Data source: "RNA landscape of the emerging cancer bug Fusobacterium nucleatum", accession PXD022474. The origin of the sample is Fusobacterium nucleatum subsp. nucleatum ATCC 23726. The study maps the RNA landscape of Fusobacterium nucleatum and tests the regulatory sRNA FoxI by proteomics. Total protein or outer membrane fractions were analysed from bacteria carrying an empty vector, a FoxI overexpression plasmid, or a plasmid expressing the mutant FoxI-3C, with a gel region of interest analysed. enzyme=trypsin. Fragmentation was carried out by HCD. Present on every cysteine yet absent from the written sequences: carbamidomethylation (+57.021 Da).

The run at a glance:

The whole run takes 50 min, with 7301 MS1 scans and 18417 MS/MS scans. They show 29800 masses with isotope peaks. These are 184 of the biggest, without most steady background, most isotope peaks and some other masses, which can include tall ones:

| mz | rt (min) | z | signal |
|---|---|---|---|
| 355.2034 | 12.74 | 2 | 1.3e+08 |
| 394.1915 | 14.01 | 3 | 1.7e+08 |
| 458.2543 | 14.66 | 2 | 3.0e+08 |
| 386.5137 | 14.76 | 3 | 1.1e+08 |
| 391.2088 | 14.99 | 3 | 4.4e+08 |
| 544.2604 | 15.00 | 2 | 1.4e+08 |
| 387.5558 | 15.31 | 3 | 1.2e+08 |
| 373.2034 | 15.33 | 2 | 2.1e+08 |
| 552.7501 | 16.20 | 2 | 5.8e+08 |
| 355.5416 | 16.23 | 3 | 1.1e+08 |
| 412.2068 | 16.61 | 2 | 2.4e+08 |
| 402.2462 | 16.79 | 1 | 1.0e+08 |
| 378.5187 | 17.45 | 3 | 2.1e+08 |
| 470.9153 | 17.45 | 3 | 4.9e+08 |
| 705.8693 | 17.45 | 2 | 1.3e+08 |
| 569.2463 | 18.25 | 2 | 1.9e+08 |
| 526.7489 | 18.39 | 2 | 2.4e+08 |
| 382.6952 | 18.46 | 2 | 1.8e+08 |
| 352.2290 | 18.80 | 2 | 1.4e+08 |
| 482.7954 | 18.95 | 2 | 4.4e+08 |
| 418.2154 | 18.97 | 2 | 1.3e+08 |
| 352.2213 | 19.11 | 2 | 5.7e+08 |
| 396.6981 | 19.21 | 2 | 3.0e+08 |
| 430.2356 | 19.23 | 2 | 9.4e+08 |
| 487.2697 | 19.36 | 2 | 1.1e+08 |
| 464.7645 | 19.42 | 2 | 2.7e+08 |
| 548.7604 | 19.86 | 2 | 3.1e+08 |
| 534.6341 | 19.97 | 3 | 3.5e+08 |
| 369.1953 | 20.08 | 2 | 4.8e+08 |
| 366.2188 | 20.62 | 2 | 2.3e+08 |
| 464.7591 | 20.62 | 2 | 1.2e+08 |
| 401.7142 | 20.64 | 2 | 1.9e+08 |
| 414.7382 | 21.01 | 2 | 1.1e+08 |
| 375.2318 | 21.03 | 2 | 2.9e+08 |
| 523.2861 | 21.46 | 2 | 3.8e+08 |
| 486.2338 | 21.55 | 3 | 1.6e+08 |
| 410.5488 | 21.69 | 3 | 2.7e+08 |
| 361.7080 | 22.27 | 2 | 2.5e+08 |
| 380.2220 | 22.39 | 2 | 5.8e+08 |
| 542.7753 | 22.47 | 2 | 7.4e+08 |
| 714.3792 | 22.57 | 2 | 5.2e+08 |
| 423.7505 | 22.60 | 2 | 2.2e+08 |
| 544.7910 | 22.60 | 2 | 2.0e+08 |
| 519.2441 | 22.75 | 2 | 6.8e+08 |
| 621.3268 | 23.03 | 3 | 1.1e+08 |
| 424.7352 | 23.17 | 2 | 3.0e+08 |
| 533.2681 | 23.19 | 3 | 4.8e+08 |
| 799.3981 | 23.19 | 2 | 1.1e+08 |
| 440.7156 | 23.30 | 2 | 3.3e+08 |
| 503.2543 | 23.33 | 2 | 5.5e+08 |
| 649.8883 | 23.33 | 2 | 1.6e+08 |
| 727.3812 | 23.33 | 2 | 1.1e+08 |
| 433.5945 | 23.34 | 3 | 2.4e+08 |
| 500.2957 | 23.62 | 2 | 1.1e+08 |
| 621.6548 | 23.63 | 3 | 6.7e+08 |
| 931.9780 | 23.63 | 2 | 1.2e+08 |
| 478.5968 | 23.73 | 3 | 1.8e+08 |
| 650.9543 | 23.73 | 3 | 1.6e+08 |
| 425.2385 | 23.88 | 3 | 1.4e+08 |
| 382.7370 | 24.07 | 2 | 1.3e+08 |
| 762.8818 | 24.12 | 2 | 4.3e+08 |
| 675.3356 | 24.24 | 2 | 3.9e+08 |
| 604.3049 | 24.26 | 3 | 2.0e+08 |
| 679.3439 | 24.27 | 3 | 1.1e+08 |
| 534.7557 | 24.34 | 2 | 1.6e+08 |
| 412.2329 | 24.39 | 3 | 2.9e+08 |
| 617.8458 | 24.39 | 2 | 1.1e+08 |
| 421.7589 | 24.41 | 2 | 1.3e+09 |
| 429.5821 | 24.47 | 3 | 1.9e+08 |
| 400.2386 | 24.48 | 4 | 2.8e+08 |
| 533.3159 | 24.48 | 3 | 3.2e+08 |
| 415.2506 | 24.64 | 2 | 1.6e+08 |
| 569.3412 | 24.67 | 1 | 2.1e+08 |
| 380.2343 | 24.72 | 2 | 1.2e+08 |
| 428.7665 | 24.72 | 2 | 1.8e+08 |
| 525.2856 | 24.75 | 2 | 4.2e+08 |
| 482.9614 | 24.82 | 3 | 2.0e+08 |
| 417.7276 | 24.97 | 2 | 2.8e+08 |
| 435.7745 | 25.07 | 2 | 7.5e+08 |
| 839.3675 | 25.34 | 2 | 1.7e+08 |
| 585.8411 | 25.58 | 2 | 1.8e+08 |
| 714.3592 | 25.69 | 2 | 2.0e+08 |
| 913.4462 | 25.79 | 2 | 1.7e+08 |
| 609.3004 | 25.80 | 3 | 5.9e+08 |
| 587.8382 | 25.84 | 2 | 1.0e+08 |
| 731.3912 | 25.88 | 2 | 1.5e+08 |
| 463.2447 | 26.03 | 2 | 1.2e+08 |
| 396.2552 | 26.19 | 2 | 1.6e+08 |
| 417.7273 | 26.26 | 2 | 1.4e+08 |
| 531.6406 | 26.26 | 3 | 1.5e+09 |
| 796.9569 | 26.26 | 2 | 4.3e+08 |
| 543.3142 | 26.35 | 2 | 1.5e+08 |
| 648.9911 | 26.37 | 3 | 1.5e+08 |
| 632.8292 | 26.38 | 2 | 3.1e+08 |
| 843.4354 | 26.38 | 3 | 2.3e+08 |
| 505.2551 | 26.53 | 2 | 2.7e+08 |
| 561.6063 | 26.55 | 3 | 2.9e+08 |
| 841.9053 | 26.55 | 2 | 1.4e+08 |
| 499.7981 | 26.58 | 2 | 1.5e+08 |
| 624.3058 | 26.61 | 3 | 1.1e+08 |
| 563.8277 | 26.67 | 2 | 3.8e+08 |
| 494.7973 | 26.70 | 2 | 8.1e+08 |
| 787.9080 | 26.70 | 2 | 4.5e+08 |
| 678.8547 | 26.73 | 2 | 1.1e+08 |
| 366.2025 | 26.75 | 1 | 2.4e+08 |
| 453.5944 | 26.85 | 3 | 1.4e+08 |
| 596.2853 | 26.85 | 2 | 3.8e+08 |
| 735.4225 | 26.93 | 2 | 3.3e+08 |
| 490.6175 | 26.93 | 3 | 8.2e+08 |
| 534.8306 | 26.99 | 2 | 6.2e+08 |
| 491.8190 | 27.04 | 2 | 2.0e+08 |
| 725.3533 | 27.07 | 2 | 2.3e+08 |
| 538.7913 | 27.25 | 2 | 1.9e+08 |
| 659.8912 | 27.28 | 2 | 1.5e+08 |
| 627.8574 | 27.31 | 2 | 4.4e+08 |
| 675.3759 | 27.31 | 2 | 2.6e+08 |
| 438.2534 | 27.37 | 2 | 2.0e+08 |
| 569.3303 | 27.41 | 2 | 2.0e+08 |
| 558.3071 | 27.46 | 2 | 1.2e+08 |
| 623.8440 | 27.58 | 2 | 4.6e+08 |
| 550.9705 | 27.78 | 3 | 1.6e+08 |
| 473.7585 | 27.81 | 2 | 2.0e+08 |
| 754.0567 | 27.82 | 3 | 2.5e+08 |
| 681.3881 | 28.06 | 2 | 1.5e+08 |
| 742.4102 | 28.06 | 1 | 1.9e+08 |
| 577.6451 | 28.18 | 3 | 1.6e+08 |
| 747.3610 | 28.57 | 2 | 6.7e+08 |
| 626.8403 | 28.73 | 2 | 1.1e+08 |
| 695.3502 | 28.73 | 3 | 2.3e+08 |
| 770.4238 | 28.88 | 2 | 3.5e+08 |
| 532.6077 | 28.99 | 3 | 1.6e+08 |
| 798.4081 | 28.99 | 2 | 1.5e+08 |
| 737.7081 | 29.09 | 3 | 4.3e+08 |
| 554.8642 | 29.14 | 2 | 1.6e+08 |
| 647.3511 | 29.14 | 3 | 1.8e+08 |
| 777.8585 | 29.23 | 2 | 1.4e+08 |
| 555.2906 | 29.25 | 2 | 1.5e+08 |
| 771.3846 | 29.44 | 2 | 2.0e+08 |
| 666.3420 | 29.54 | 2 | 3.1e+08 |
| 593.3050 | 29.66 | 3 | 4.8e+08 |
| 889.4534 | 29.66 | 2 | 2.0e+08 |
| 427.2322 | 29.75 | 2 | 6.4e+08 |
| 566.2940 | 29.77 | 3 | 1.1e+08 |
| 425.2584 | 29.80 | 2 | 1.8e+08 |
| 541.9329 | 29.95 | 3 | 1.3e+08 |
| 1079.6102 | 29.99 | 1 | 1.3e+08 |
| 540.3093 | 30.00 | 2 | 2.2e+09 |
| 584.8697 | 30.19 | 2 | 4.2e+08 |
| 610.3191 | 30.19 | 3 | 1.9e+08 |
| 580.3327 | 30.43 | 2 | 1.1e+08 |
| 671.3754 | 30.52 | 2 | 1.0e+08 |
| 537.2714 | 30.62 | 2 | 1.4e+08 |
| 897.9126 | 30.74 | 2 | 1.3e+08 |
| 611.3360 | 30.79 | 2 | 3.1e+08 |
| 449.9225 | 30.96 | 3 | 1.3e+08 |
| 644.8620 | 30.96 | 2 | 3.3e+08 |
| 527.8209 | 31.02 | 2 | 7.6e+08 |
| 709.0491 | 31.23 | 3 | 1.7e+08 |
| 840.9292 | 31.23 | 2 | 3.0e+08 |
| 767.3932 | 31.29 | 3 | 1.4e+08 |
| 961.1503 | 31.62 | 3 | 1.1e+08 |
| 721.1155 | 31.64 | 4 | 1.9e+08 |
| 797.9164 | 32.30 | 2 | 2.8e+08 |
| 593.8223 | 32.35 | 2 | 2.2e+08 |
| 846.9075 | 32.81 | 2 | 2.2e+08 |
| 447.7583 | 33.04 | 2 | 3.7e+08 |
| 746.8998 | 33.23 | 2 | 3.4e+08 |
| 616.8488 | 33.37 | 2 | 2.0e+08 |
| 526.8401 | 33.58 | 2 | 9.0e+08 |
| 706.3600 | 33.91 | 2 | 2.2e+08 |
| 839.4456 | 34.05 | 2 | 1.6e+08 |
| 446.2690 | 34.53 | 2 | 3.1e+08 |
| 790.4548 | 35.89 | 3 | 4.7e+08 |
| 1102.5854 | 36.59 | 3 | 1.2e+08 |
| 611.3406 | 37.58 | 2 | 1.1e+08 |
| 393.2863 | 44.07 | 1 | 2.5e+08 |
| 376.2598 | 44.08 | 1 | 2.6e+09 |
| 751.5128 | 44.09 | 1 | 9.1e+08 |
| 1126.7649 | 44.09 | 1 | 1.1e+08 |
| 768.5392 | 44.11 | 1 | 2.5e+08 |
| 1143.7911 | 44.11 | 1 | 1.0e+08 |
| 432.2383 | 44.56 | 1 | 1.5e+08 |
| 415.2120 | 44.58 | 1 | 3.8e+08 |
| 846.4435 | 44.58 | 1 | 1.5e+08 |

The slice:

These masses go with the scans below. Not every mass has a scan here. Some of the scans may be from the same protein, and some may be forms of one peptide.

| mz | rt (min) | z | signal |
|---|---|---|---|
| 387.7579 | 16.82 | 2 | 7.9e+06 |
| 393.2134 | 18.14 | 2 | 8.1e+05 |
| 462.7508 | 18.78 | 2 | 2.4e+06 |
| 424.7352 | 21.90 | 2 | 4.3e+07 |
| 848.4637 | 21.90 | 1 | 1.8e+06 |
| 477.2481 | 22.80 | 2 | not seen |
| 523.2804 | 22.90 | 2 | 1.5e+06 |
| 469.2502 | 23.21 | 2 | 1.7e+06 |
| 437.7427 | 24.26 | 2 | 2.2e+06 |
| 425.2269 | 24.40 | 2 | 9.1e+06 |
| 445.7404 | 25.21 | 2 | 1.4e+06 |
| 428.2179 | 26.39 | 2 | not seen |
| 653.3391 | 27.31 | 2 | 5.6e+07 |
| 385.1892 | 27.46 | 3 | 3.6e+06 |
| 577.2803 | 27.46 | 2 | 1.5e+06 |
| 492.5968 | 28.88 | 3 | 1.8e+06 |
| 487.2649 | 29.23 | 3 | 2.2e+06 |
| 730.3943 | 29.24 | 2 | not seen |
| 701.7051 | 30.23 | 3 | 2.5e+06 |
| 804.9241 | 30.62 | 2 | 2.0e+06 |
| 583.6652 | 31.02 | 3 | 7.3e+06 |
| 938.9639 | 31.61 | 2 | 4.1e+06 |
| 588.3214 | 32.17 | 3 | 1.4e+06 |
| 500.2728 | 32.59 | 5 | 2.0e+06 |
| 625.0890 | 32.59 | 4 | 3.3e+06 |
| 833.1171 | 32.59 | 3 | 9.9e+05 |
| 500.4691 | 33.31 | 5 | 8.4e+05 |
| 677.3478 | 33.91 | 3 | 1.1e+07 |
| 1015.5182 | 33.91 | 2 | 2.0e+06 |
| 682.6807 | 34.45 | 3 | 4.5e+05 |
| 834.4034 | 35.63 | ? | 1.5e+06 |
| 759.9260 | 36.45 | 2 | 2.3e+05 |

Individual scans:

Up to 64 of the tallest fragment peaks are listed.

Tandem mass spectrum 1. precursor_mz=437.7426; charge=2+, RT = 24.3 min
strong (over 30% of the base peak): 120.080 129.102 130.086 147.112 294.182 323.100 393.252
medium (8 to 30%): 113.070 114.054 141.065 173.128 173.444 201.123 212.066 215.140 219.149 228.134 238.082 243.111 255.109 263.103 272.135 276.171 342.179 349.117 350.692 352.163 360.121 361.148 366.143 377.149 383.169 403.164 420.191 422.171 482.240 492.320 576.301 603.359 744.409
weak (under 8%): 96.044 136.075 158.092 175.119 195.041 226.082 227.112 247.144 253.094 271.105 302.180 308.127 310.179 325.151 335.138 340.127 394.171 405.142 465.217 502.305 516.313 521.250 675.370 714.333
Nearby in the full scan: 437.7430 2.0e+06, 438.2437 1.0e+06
Peak annotations: 147.112 = y1, 294.182 = y2, 393.252 = y3, 492.320 = y4, 141.065 = b1, 255.109 = b2, 383.169 = b3, 482.240 = b4, 129.102 = y1-H2O, 130.086 = y1-NH3, 276.171 = y2-H2O, 603.359 = y5-NH3, 302.180 = y5-NH3^2, 238.082 = b2-NH3, 366.143 = b3-NH3, 465.217 = b4-NH3, 113.070 = a1, 227.112 = a2, 219.149 = internal VF-CO, 228.134 = internal QV, 243.111 = internal NQ, 247.144 = internal VF, 342.179 = internal NQV, 120.080 = immonium F
Putative peptide: [Delta:H(2)C(2)]-NNQVVFK 85%

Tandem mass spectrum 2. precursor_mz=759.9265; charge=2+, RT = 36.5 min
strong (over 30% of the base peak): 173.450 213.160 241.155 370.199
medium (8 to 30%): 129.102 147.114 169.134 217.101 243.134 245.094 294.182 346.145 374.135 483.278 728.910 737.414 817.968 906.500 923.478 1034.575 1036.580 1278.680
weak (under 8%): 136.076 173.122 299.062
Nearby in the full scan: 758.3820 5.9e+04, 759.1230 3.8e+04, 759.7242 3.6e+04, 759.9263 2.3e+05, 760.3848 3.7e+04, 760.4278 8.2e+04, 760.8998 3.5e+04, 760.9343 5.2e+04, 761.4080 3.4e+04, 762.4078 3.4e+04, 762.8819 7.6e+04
Peak annotations: 147.114 = y1, 737.414 = y6, 923.478 = y8, 1036.580 = y9, 1278.680 = y11, 241.155 = b2, 370.199 = b3, 483.278 = b4, 129.102 = y1-H2O, 213.160 = a2, 243.134 = internal IE, 136.076 = immonium Y
Putative peptide: [Delta:H(2)C(2)]-TIEIIGEYSNILK 80%

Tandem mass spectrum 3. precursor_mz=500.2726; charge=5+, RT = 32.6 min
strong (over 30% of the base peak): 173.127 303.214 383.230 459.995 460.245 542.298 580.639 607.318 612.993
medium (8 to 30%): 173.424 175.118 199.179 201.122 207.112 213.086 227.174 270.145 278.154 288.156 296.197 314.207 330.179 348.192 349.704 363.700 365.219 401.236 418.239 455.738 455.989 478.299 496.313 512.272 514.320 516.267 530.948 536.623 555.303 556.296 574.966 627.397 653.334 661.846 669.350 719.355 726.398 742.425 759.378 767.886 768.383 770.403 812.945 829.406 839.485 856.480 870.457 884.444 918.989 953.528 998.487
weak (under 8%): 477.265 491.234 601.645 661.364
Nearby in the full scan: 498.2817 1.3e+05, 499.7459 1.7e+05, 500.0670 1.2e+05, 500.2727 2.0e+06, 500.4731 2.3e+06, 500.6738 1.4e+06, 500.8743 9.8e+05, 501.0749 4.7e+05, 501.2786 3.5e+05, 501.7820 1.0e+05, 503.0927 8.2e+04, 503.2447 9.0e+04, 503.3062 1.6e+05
Peak annotations: 175.118 = y1, 303.214 = y2, 418.239 = y3, 555.303 = y4, 278.154 = y4^2, 669.350 = y5, 770.403 = y6, 884.444 = y7, 998.487 = y8, 556.296 = y9^2, 661.364 = y11^2, 812.945 = y13^2, 542.298 = y13^3, 870.457 = y14^2, 580.639 = y14^3, 918.989 = y15^2, 612.993 = y15^3, 227.174 = b2, 314.207 = b3, 514.320 = b5, 491.234 = y8-NH3^2, 296.197 = b3-H2O, 496.313 = b5-H2O, 199.179 = a2, 270.145 = internal SLS-H2O, 288.156 = internal SLS, 348.192 = internal LSF, 726.398 = internal PDFRPL
Putative peptide: LLSLSFPDFRPLINNTNHDKR 99%

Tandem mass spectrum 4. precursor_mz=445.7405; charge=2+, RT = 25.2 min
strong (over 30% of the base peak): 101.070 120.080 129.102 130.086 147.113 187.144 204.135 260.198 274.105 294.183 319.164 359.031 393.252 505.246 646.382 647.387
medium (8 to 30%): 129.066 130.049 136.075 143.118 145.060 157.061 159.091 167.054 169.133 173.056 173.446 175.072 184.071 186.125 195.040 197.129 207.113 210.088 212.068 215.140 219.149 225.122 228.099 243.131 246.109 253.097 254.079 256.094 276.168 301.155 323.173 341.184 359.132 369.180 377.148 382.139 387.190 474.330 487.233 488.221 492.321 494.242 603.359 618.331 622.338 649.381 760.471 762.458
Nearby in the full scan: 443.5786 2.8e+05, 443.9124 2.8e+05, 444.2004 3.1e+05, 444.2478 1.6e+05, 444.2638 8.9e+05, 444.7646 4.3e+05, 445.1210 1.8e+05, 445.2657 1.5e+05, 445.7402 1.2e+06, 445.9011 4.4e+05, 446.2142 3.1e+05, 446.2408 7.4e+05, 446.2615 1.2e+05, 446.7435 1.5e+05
Relative to scan 1, the neutral mass is about 16.00 Da heavier. Shared peaks include that scan's y1, y2, y3 and y4. Moved by the same mass: that scan's b1 to 157.061.
Peak annotations: 147.113 = y1, 294.183 = y2, 393.252 = y3, 492.321 = y4, 157.061 = b1, 129.102 = y1-H2O, 130.086 = y1-NH3, 603.359 = y5-NH3, 253.097 = b2-H2O, 254.079 = b2-NH3, 382.139 = b3-NH3, 129.066 = a1, 101.070 = immonium Q, 120.080 = immonium F
Putative peptide: [Acetyl]-NNQVVFK 85%

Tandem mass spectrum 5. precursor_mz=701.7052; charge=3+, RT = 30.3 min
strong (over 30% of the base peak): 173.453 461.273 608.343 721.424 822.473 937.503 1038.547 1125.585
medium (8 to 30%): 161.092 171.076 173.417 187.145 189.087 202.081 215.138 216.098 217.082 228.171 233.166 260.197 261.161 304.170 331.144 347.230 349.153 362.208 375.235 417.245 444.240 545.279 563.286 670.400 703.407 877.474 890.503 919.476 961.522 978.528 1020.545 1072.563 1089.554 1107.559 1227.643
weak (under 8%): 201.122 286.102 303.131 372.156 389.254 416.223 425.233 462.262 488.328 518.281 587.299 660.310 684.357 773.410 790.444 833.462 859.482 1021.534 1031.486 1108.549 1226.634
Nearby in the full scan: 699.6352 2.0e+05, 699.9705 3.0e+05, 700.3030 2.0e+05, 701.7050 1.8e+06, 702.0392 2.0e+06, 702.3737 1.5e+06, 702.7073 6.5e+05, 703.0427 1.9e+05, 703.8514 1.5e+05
Peak annotations: 260.197 = y2, 347.230 = y3, 461.273 = y4, 608.343 = y5, 721.424 = y6, 822.473 = y7, 937.503 = y8, 1038.547 = y9, 1125.585 = y10, 563.286 = y10^2, 1226.634 = y11, 228.171 = b2, 375.235 = b3, 488.328 = b4, 703.407 = b6, 790.444 = b7, 877.474 = b8, 978.528 = b9, 444.240 = y4-NH3, 919.476 = y8-H2O, 1020.545 = y9-H2O, 1021.534 = y9-NH3, 1107.559 = y10-H2O, 1108.549 = y10-NH3, 773.410 = b7-NH3, 859.482 = b8-H2O, 161.092 = internal ST-CO, 171.076 = internal ST-H2O, 187.145 = internal LT-CO, 189.087 = internal ST, 201.122 = internal SI, 202.081 = internal NS, 215.138 = internal LT, 216.098 = internal TN, 217.082 = internal TD, 233.166 = internal FL-CO, 261.161 = internal FL, 303.131 = internal TNS, 349.153 = internal FNS, 362.208 = internal FLT, 389.254 = internal KFL, 1227.643 = y11+i
Putative peptide: VKFLTNSSTSTDTLFNSIK 99%

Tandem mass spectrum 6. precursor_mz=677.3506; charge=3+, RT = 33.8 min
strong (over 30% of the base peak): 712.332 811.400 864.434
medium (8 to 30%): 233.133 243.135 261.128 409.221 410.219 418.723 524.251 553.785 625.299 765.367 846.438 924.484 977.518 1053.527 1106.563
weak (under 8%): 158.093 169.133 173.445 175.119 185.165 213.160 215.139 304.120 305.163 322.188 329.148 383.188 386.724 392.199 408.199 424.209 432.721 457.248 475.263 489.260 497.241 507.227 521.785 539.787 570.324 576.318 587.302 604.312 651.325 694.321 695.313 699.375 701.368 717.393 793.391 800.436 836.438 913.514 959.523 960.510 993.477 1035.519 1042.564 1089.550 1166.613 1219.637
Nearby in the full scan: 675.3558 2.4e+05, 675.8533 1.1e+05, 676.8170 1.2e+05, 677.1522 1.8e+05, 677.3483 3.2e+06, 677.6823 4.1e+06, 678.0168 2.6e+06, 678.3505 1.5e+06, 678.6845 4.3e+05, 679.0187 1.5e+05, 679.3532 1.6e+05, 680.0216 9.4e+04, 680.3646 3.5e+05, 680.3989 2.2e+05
Peak annotations: 175.119 = y1, 322.188 = y2, 409.221 = y3, 524.251 = y4, 625.299 = y5, 712.332 = y6, 811.400 = y7, 924.484 = y8, 1053.527 = y9, 1166.613 = y10, 261.128 = b2, 408.199 = b3, 651.325 = b5, 765.367 = b6, 383.188 = b6^2, 864.434 = b7, 432.721 = b7^2, 977.518 = b8, 489.260 = b8^2, 1106.563 = b9, 553.785 = b9^2, 1219.637 = b10, 158.093 = y1-NH3, 305.163 = y2-NH3, 392.199 = y3-NH3, 507.227 = y4-NH3, 694.321 = y6-H2O, 793.391 = y7-H2O, 1035.519 = y9-H2O, 701.368 = b6-CH4SO, 800.436 = b7-CH4SO, 424.209 = b7-NH3^2, 913.514 = b8-CH4SO, 1042.564 = b9-CH4SO, 233.133 = a2, 836.438 = a7, 185.165 = internal VL-CO, 213.160 = internal VL, 215.139 = internal LE-CO, 243.135 = internal LE, 329.148 = internal DNV
Putative peptide: M[Oxidation]IFKDNVLELVSTDSFR 99%

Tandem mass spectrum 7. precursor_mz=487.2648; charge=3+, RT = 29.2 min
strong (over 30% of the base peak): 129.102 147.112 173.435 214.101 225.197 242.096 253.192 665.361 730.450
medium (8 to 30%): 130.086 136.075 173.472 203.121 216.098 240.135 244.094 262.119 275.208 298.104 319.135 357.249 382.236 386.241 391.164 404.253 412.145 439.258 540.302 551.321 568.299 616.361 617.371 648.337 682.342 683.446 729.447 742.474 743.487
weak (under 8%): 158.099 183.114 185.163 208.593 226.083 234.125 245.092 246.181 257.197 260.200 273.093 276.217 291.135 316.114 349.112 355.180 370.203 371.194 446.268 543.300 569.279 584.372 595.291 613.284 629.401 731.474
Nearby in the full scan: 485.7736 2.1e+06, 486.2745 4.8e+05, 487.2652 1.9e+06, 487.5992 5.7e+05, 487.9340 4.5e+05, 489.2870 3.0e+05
Peak annotations: 147.112 = y1, 275.208 = y2, 404.253 = y3, 551.321 = y4, 665.361 = y5, 253.192 = b2, 382.236 = b3, 439.258 = b4, 568.299 = b5, 682.342 = b6, 129.102 = y1-H2O, 130.086 = y1-NH3, 257.197 = y2-H2O, 386.241 = y3-H2O, 648.337 = y5-NH3, 595.291 = y10-H2O^2, 225.197 = a2, 540.302 = a5, 216.098 = internal EN-CO, 226.083 = internal EN-H2O, 234.125 = internal NF-CO, 244.094 = internal EN, 262.119 = internal NF, 298.104 = internal EGE-H2O, 316.114 = internal EGE, 391.164 = internal NFE
Putative peptide: [Delta:H(2)C(2)]-LLEGENINFEKK 90%

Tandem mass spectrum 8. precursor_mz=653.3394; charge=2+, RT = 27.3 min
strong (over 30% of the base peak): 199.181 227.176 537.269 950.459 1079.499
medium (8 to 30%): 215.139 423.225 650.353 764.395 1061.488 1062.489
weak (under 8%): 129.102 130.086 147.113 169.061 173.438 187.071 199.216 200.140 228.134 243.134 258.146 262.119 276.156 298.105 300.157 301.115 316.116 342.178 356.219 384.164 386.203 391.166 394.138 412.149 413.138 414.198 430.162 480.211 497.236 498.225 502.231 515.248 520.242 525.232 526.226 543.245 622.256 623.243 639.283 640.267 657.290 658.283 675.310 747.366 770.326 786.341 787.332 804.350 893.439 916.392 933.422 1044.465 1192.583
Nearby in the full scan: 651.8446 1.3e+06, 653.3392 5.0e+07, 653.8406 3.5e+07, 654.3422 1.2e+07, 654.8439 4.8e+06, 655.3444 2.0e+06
Peak annotations: 147.113 = y1, 276.156 = y2, 423.225 = y3, 537.269 = y4, 650.353 = y5, 764.395 = y6, 893.439 = y7, 950.459 = y8, 1079.499 = y9, 1192.583 = y10, 227.176 = b2, 356.219 = b3, 129.102 = y1-H2O, 130.086 = y1-NH3, 258.146 = y2-H2O, 520.242 = y4-NH3, 747.366 = y6-NH3, 1061.488 = y9-H2O, 199.181 = a2, 169.061 = internal EG-H2O, 187.071 = internal EG, 200.140 = internal NI-CO, 215.139 = internal LE-CO, 228.134 = internal NI, 243.134 = internal LE, 262.119 = internal NF, 298.105 = internal EGE-H2O, 300.157 = internal LEG, 301.115 = internal GEN, 316.116 = internal EGE, 342.178 = internal NIN, 414.198 = internal GENI, 1062.489 = y9-H2O+i
Putative peptide: LLEGENINFEK 99%

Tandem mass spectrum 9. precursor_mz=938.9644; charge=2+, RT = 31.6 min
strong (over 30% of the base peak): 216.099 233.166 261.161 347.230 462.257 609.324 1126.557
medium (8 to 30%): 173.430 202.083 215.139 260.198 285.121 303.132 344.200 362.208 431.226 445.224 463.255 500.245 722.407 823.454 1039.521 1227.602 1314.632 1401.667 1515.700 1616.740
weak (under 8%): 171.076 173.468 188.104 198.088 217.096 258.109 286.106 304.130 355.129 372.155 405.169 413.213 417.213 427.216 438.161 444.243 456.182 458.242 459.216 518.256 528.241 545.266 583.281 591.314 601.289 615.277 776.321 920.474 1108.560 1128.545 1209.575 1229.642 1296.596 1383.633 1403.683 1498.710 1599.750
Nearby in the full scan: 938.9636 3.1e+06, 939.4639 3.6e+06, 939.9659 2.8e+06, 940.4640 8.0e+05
Peak annotations: 260.198 = y2, 347.230 = y3, 462.257 = y4, 609.324 = y5, 722.407 = y6, 823.454 = y7, 1039.521 = y9, 1126.557 = y10, 1227.602 = y11, 1314.632 = y12, 1401.667 = y13, 1515.700 = y14, 1616.740 = y15, 261.161 = b2, 362.208 = b3, 444.243 = y4-H2O, 445.224 = y4-NH3, 591.314 = y5-H2O, 920.474 = y8-H2O, 1108.560 = y10-H2O, 1498.710 = y14-NH3, 1599.750 = y15-NH3, 344.200 = b3-H2O, 458.242 = b4-H2O, 459.216 = b4-NH3, 545.266 = b5-H2O, 233.166 = a2, 188.104 = internal TN-CO, 198.088 = internal TN-H2O, 202.083 = internal NS, 215.139 = internal LT, 216.099 = internal TN, 285.121 = internal TNS-H2O, 303.132 = internal TNS
Putative peptide: FLTNSSTSTDTLFN[Deamidated]SIK 99%

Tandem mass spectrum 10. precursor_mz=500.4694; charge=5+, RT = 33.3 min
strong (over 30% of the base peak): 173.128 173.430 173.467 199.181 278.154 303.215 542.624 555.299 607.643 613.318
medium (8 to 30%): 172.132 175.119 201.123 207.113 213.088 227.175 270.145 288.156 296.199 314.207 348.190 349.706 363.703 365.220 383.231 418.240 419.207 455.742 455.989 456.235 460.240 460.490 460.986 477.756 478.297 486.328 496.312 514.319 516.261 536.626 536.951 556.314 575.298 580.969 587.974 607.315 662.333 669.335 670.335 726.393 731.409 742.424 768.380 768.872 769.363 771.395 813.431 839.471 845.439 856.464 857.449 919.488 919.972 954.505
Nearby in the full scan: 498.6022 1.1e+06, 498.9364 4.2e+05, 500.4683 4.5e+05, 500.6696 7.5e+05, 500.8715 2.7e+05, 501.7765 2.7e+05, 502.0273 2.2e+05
Peak annotations: 175.119 = y1, 303.215 = y2, 418.240 = y3, 555.299 = y4, 278.154 = y4^2, 670.335 = y5, 613.318 = y10^2, 813.431 = y13^2, 542.624 = y13^3, 580.969 = y14^3, 662.333 = y16^3, 227.175 = b2, 314.207 = b3, 514.319 = b5, 296.199 = b3-H2O, 496.312 = b5-H2O, 199.181 = a2, 486.328 = a5, 270.145 = internal SLS-H2O, 288.156 = internal SLS, 348.190 = internal LSF, 726.393 = internal PDFRPL
Putative peptide: LLSLSFPDFRPLINNTN[Deamidated]HDKR 45%; alternatively LLSLSFPDFRPLIN[Deamidated]NTNHDKR 25%; alternatively LLSLSFPDFRPLINN[Deamidated]TNHDKR 25%
Too few site-determining ions to place the modification firmly.

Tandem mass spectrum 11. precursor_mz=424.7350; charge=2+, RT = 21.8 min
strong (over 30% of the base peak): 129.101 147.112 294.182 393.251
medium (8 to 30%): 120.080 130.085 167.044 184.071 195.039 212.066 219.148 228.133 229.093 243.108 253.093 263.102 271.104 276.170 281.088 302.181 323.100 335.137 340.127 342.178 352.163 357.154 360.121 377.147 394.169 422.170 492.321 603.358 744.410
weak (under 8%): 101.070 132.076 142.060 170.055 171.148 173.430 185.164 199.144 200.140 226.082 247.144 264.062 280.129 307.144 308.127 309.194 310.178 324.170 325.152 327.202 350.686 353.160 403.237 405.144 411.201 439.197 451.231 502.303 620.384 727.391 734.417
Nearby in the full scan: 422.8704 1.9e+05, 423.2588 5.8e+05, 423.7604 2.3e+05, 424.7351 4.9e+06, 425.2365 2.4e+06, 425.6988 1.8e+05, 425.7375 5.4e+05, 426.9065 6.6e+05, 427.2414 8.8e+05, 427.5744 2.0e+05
Relative to scan 1, this peptide measures about 26.02 Da lighter. The peaks in common include that scan's y1, y2, y3 and y4. Moved by the same mass: that scan's b2 to 229.093, b3 to 357.154.
Peak annotations: 147.112 = y1, 294.182 = y2, 393.251 = y3, 492.321 = y4, 620.384 = y5, 734.417 = y6, 229.093 = b2, 357.154 = b3, 129.101 = y1-H2O, 130.085 = y1-NH3, 276.170 = y2-H2O, 603.358 = y5-NH3, 302.181 = y5-NH3^2, 212.066 = b2-NH3, 340.127 = b3-NH3, 439.197 = b4-NH3, 171.148 = internal VV-CO, 199.144 = internal VV, 200.140 = internal QV-CO, 219.148 = internal VF-CO, 228.133 = internal QV, 243.108 = internal NQ, 247.144 = internal VF, 327.202 = internal QVV, 342.178 = internal NQV, 101.070 = immonium Q, 120.080 = immonium F
Putative peptide: NNQVVFK 99%

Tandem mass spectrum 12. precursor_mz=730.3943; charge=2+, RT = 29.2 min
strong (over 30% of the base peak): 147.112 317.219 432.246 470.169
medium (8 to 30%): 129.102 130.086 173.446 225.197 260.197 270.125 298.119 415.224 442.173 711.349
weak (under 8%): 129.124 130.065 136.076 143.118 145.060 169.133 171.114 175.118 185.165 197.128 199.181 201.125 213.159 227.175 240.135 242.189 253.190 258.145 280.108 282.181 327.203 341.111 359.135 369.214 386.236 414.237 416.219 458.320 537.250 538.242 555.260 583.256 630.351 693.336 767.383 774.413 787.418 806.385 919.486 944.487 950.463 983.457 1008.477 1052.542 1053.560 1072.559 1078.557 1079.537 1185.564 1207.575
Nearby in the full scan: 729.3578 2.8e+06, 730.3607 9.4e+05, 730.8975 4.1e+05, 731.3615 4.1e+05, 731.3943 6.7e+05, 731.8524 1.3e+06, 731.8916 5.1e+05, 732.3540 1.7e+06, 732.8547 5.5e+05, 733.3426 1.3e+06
Peak annotations: 147.112 = y1, 1078.557 = y9, 1207.575 = y10, 253.190 = b2, 1185.564 = b10, 129.102 = y1-H2O, 130.086 = y1-NH3, 386.236 = y3-H2O, 225.197 = a2
Putative peptide: [Delta:H(2)C(2)]-LLEGENINFEKK 25%

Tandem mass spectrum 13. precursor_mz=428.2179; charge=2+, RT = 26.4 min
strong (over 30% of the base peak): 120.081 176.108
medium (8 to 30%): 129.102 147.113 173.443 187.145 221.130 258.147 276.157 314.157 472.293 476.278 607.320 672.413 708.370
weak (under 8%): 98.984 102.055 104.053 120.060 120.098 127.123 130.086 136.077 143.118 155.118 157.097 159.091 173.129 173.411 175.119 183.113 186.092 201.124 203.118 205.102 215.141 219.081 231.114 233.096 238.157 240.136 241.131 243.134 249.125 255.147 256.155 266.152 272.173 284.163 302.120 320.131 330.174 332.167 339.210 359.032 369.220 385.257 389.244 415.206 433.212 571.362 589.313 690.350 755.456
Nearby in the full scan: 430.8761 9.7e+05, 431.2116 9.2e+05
Peak annotations: 147.113 = y1, 276.157 = y2, 389.244 = y3, 476.278 = y4, 607.320 = y5, 708.370 = y6, 249.125 = b2, 129.102 = y1-H2O, 130.086 = y1-NH3, 258.147 = y2-H2O, 589.313 = y5-H2O, 690.350 = y6-H2O, 231.114 = b2-H2O, 221.130 = a2, 173.129 = internal SL-CO, 183.113 = internal SL-H2O, 201.124 = internal SL, 219.081 = internal MS, 302.120 = internal TMS-H2O, 314.157 = internal MSL-H2O, 320.131 = internal TMS, 332.167 = internal MSL, 102.055 = immonium E, 104.053 = immonium M, 120.081 = immonium F
Putative peptide: FTMSLEK 99%

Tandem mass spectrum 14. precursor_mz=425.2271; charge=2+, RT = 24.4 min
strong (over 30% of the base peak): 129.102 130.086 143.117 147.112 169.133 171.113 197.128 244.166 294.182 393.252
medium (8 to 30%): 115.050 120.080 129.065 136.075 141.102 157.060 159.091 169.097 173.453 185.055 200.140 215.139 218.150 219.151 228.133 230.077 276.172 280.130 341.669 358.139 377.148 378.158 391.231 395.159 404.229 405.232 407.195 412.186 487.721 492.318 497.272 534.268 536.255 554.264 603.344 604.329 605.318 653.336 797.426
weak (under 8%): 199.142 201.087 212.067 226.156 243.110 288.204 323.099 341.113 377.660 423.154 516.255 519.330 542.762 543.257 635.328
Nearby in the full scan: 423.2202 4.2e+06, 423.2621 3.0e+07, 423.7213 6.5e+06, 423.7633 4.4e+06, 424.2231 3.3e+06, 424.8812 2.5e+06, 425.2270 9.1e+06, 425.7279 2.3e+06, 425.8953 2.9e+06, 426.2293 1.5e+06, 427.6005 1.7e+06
Peak annotations: 147.112 = y1, 294.182 = y2, 393.252 = y3, 492.318 = y4, 230.077 = b2, 358.139 = b3, 129.102 = y1-H2O, 130.086 = y1-NH3, 276.172 = y2-H2O, 603.344 = y5-NH3, 212.067 = b2-H2O, 341.113 = b3-NH3, 120.080 = immonium F
Putative peptide: NN[Deamidated]QVVFK 50%; alternatively N[Deamidated]NQVVFK 50%
Too few site-determining ions to place the modification firmly.

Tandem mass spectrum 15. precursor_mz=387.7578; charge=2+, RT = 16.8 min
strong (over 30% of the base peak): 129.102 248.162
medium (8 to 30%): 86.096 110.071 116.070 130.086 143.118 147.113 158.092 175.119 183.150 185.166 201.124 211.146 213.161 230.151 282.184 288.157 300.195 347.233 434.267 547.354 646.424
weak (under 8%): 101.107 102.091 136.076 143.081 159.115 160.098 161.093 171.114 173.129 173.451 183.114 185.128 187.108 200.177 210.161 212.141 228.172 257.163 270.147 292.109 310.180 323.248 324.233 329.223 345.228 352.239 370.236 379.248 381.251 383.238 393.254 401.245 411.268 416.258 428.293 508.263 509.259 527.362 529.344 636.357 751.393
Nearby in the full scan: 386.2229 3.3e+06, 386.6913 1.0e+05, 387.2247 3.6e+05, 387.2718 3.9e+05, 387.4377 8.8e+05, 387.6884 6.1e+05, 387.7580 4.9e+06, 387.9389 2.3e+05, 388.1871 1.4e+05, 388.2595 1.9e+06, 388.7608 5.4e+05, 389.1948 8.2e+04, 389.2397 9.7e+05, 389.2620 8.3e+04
Peak annotations: 147.113 = y1, 248.162 = y2, 347.233 = y3, 434.267 = y4, 547.354 = y5, 646.424 = y6, 228.172 = b2, 428.293 = b4, 527.362 = b5, 129.102 = y1-H2O, 130.086 = y1-NH3, 230.151 = y2-H2O, 329.223 = y3-H2O, 416.258 = y4-H2O, 529.344 = y5-H2O, 210.161 = b2-H2O, 211.146 = b2-NH3, 323.248 = b3-H2O, 324.233 = b3-NH3, 411.268 = b4-NH3, 101.107 = a1, 200.177 = a2, 379.248 = precursor-NH3^2, 159.115 = internal SV-CO, 173.129 = internal IS-CO, 183.114 = internal IS-H2O, 185.166 = internal VI-CO, 187.108 = internal SV, 201.124 = internal IS, 213.161 = internal VI, 270.147 = internal SVT-H2O, 282.184 = internal VIS-H2O, 288.157 = internal SVT, 300.195 = internal VIS, 401.245 = internal ISVT, 86.096 = immonium L/I
Putative peptide: KVISVTK 99%

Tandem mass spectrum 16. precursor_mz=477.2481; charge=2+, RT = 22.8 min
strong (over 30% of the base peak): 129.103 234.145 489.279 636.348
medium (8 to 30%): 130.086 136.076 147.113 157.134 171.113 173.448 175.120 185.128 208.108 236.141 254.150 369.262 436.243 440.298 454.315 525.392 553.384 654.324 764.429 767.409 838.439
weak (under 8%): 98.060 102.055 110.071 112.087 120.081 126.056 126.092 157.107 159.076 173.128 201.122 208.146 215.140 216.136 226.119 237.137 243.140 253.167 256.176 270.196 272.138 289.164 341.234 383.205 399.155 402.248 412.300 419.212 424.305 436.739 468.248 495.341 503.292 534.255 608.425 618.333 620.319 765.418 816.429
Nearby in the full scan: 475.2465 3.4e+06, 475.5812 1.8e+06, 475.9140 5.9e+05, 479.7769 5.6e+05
Peak annotations: 175.120 = y1, 289.164 = y2, 402.248 = y3, 489.279 = y4, 636.348 = y5, 157.107 = y1-H2O, 272.138 = y2-NH3, 236.141 = y4-H2O^2, 618.333 = y5-H2O, 254.150 = b2-CH4SO, 468.248 = precursor-H2O^2, 112.087 = immonium R-NH3, 120.081 = immonium F
Putative peptide: [Acetyl]-M[Oxidation]KFSINR 95%

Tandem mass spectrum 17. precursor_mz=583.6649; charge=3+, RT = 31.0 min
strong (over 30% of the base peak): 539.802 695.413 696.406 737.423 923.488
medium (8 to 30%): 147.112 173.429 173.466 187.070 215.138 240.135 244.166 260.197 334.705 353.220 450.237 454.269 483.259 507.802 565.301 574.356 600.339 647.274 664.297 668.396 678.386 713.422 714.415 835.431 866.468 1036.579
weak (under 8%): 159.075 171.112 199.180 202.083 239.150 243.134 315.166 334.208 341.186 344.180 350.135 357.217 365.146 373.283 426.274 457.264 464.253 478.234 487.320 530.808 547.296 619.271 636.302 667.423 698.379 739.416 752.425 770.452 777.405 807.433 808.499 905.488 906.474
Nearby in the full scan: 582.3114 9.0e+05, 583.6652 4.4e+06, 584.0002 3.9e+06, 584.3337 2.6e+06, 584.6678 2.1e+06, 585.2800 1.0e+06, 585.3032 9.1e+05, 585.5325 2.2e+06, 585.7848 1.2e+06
Peak annotations: 147.112 = y1, 260.197 = y2, 373.283 = y3, 487.320 = y4, 244.166 = y4^2, 574.356 = y5, 737.423 = y6, 866.468 = y7, 923.488 = y8, 1036.579 = y9, 696.406 = y12^2, 600.339 = b5, 713.422 = b6, 357.217 = b6^2, 905.488 = y8-H2O, 906.474 = y8-NH3, 239.150 = b2-H2O, 240.135 = b2-NH3, 341.186 = b3-NH3, 454.269 = b4-NH3, 695.413 = b6-H2O, 808.499 = b7-H2O, 159.075 = internal GE-CO, 171.112 = internal IG, 187.070 = internal GE, 202.083 = internal SN, 215.138 = internal TI, 243.134 = internal IE, 315.166 = internal SNI, 344.180 = internal TIE, 350.135 = internal GEY, 365.146 = internal YSN, 478.234 = internal YSNI
Putative peptide: QKTIEIIGEYSNILK 99%

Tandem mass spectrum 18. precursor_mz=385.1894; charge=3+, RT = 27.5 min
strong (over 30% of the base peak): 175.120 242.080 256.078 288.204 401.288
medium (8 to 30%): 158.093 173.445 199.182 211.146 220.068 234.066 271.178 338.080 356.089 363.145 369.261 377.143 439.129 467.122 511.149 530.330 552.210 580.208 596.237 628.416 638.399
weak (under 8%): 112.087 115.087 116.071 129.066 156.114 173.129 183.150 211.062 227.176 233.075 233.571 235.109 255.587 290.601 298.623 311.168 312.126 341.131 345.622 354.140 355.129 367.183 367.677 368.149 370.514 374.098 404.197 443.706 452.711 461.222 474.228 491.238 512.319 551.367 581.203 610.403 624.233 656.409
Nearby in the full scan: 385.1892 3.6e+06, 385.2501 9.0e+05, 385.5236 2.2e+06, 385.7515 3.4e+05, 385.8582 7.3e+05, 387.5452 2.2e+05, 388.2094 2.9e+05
Peak annotations: 175.120 = y1, 288.204 = y2, 401.288 = y3, 530.330 = y4, 129.066 = b2, 511.149 = b5, 624.233 = b6, 158.093 = y1-NH3, 271.178 = y2-NH3, 512.319 = y4-H2O, 596.237 = a6, 112.087 = immonium R-NH3
Putative peptide: GANTEIELIR and a calcium ion in place of two protons (+37.947 Da), position not fixed by the fragments 90%

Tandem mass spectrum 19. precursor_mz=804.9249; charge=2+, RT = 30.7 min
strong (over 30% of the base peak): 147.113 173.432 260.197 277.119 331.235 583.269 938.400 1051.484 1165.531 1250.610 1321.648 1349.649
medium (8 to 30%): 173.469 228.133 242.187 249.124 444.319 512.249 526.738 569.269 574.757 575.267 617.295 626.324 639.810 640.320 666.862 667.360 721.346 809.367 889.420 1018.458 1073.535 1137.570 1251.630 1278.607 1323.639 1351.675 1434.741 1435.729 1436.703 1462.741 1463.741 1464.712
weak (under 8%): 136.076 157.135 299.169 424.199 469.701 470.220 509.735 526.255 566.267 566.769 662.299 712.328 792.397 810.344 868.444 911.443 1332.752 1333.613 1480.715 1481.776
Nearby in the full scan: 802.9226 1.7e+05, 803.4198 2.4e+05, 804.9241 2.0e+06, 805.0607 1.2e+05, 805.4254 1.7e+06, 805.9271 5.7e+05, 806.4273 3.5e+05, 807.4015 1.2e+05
Peak annotations: 147.113 = y1, 260.197 = y2, 331.235 = y3, 444.319 = y4, 666.862 = y11^2, 277.119 = b2, 809.367 = b6, 938.400 = b7, 469.701 = b7^2, 1051.484 = b8, 526.255 = b8^2, 1165.531 = b9, 583.269 = b9^2, 1278.607 = b10, 639.810 = b10^2, 1349.649 = b11, 1462.741 = b12, 242.187 = y2-H2O, 574.757 = b9-NH3^2, 249.124 = a2, 1321.648 = a11, 1434.741 = a12, 228.133 = internal LN, 667.360 = y11^2+i, 1463.741 = b12+i
Putative peptide: FEFNRDELNLALK 99%

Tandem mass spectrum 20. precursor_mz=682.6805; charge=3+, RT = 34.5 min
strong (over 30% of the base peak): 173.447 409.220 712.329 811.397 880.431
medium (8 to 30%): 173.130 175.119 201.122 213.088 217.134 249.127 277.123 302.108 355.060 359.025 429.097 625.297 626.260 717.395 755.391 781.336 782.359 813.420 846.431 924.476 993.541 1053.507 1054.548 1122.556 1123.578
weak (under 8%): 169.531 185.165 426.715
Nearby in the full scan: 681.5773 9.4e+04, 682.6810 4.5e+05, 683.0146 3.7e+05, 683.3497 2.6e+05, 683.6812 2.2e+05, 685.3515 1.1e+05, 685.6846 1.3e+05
Relative to scan 6, this peptide measures about 15.99 Da heavier. Recurring here: scan 6's y1, y3, y5, y6, y7 and y8. Shifted by that mass: that scan's b2 to 277.123, b7 to 880.431, b9 to 1122.556.
Peak annotations: 175.119 = y1, 409.220 = y3, 625.297 = y5, 712.329 = y6, 811.397 = y7, 924.476 = y8, 277.123 = b2, 880.431 = b7, 1122.556 = b9, 249.127 = a2
Putative peptide: M[Dioxidation]IFKDNVLELVSTDSFR 85%

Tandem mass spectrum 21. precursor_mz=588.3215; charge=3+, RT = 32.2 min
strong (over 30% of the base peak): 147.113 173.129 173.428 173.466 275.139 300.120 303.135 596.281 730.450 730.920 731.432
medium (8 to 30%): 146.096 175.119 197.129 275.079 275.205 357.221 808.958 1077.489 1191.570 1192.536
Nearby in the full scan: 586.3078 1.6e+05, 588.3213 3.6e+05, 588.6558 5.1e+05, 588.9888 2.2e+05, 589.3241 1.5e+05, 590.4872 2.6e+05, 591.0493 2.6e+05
Peak annotations: 147.113 = y1, 275.205 = y2, 730.920 = y12^2, 303.135 = b2, 1077.489 = b8, 596.281 = b9^2, 146.096 = a1, 275.139 = a2
Putative peptide: [Delta:H(2)C(2)]-FEFNRDELNLALKK 35%

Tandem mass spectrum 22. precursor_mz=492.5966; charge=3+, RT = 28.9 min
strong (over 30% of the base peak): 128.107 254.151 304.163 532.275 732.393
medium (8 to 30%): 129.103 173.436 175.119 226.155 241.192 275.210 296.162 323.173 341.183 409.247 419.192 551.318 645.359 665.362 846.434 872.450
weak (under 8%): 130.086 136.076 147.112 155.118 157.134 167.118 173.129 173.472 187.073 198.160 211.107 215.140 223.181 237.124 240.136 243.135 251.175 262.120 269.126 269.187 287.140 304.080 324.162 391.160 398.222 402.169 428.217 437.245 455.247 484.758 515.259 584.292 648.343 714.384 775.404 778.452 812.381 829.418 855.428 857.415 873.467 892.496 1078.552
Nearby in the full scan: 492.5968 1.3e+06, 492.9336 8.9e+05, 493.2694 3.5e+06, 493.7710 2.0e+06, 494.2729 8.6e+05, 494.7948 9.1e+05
Compared with scan 7, the neutral mass is about 16.00 Da heavier. Shared peaks include that scan's y1, y2, y4 and y5. Shifted by that mass: that scan's b2 to 269.187, b3 to 398.222, b4 to 455.247, b5 to 584.292.
Peak annotations: 147.112 = y1, 275.210 = y2, 551.318 = y4, 665.362 = y5, 778.452 = y6, 892.496 = y7, 1078.552 = y9, 269.187 = b2, 398.222 = b3, 455.247 = b4, 584.292 = b5, 129.103 = y1-H2O, 130.086 = y1-NH3, 648.343 = y5-NH3, 251.175 = b2-H2O, 437.245 = b4-H2O, 128.107 = a1, 241.192 = a2
Putative peptide: [Acetyl]-LLEGENINFEKK 75%

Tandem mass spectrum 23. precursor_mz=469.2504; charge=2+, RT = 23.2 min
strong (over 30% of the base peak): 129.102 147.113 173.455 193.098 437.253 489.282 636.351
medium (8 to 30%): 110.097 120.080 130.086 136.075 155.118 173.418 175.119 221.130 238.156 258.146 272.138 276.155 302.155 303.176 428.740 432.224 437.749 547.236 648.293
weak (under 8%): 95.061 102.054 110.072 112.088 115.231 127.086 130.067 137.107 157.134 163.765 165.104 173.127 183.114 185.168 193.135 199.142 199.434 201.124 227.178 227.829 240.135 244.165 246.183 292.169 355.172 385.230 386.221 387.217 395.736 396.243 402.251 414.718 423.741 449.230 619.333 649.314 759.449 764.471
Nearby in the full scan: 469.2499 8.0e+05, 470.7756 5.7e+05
Relative to scan 16, the neutral mass is about 16.00 Da lighter. The peaks in common include that scan's y1, y3, y4 and y5.
Peak annotations: 175.119 = y1, 402.251 = y3, 489.282 = y4, 636.351 = y5, 302.155 = b2, 449.230 = b3, 272.138 = y2-NH3, 385.230 = y3-NH3, 619.333 = y5-NH3, 112.088 = immonium R-NH3, 120.080 = immonium F
Putative peptide: [Acetyl]-MKFSINR 85%; alternatively MK[Acetyl]FSINR 5%
Too few site-determining ions to place the modification firmly.

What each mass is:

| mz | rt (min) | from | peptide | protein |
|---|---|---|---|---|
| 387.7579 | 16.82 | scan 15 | KVISVTK | dnaN |
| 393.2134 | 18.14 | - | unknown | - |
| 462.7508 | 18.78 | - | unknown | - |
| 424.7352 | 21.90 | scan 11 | NNQVVFK | dnaN |
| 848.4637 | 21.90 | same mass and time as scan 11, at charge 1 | NNQVVFK | dnaN |
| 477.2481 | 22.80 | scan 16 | [Acetyl]-M[Oxidation]KFSINR | dnaN |
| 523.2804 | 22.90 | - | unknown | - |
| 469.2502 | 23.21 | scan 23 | [Acetyl]-MKFSINR (site uncertain) | dnaN |
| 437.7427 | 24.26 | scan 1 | [Delta:H(2)C(2)]-NNQVVFK | dnaN |
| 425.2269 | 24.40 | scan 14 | NN[Deamidated]QVVFK (site uncertain) | dnaN |
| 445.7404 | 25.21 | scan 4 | [Acetyl]-NNQVVFK | dnaN |
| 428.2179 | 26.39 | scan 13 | FTMSLEK | dnaN |
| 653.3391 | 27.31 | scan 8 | LLEGENINFEK | dnaN |
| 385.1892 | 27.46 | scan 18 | GANTEIELIR with a calcium ion in place of two protons (+37.947 Da) (unlocalised) | dnaN |
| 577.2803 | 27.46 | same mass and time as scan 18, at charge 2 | GANTEIELIR and a calcium ion in place of two protons (+37.947 Da), position not fixed by the fragments | dnaN |
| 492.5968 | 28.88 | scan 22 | [Acetyl]-LLEGENINFEKK (uncertain) | dnaN, if the peptide is right |
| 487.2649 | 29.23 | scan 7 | [Delta:H(2)C(2)]-LLEGENINFEKK | dnaN |
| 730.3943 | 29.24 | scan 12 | [Delta:H(2)C(2)]-LLEGENINFEKK (only a guess) | dnaN, if the peptide is right |
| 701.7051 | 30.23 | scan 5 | VKFLTNSSTSTDTLFNSIK | dnaN |
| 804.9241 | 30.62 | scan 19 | FEFNRDELNLALK | dnaN |
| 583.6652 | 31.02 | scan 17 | QKTIEIIGEYSNILK | dnaN |
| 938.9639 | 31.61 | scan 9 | FLTNSSTSTDTLFN[Deamidated]SIK | dnaN |
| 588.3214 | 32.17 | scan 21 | [Delta:H(2)C(2)]-FEFNRDELNLALKK (only a guess) | dnaN, if the peptide is right |
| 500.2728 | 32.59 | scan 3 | LLSLSFPDFRPLINNTNHDKR | dnaN |
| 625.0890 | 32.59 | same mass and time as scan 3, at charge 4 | LLSLSFPDFRPLINNTNHDKR | dnaN |
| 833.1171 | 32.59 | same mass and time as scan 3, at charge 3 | LLSLSFPDFRPLINNTNHDKR | dnaN |
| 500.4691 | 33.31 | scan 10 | LLSLSFPDFRPLINNTN[Deamidated]HDKR (site uncertain) | dnaN |
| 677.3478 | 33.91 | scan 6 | M[Oxidation]IFKDNVLELVSTDSFR | dnaN |
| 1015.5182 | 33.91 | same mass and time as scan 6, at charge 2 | M[Oxidation]IFKDNVLELVSTDSFR | dnaN |
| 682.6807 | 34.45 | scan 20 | M[Dioxidation]IFKDNVLELVSTDSFR | dnaN |
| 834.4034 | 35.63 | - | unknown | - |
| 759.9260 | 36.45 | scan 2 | [Delta:H(2)C(2)]-TIEIIGEYSNILK (uncertain) | dnaN, if the peptide is right |

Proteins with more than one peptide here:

- Scans 1, 3, 4, 5, 6, 7, 8, 9, 10, 11, 13, 14, 15, 16, 17, 18, 19, 20 and 23: 13 peptides of DNA polymerase III, beta subunit (dnaN, D5RAM5). These scans cover residues 1-22, 39-55, 80-91, 129-171 and 230-270 of its 364 residues. Scans 2, 12, 21 and 22 may belong here too.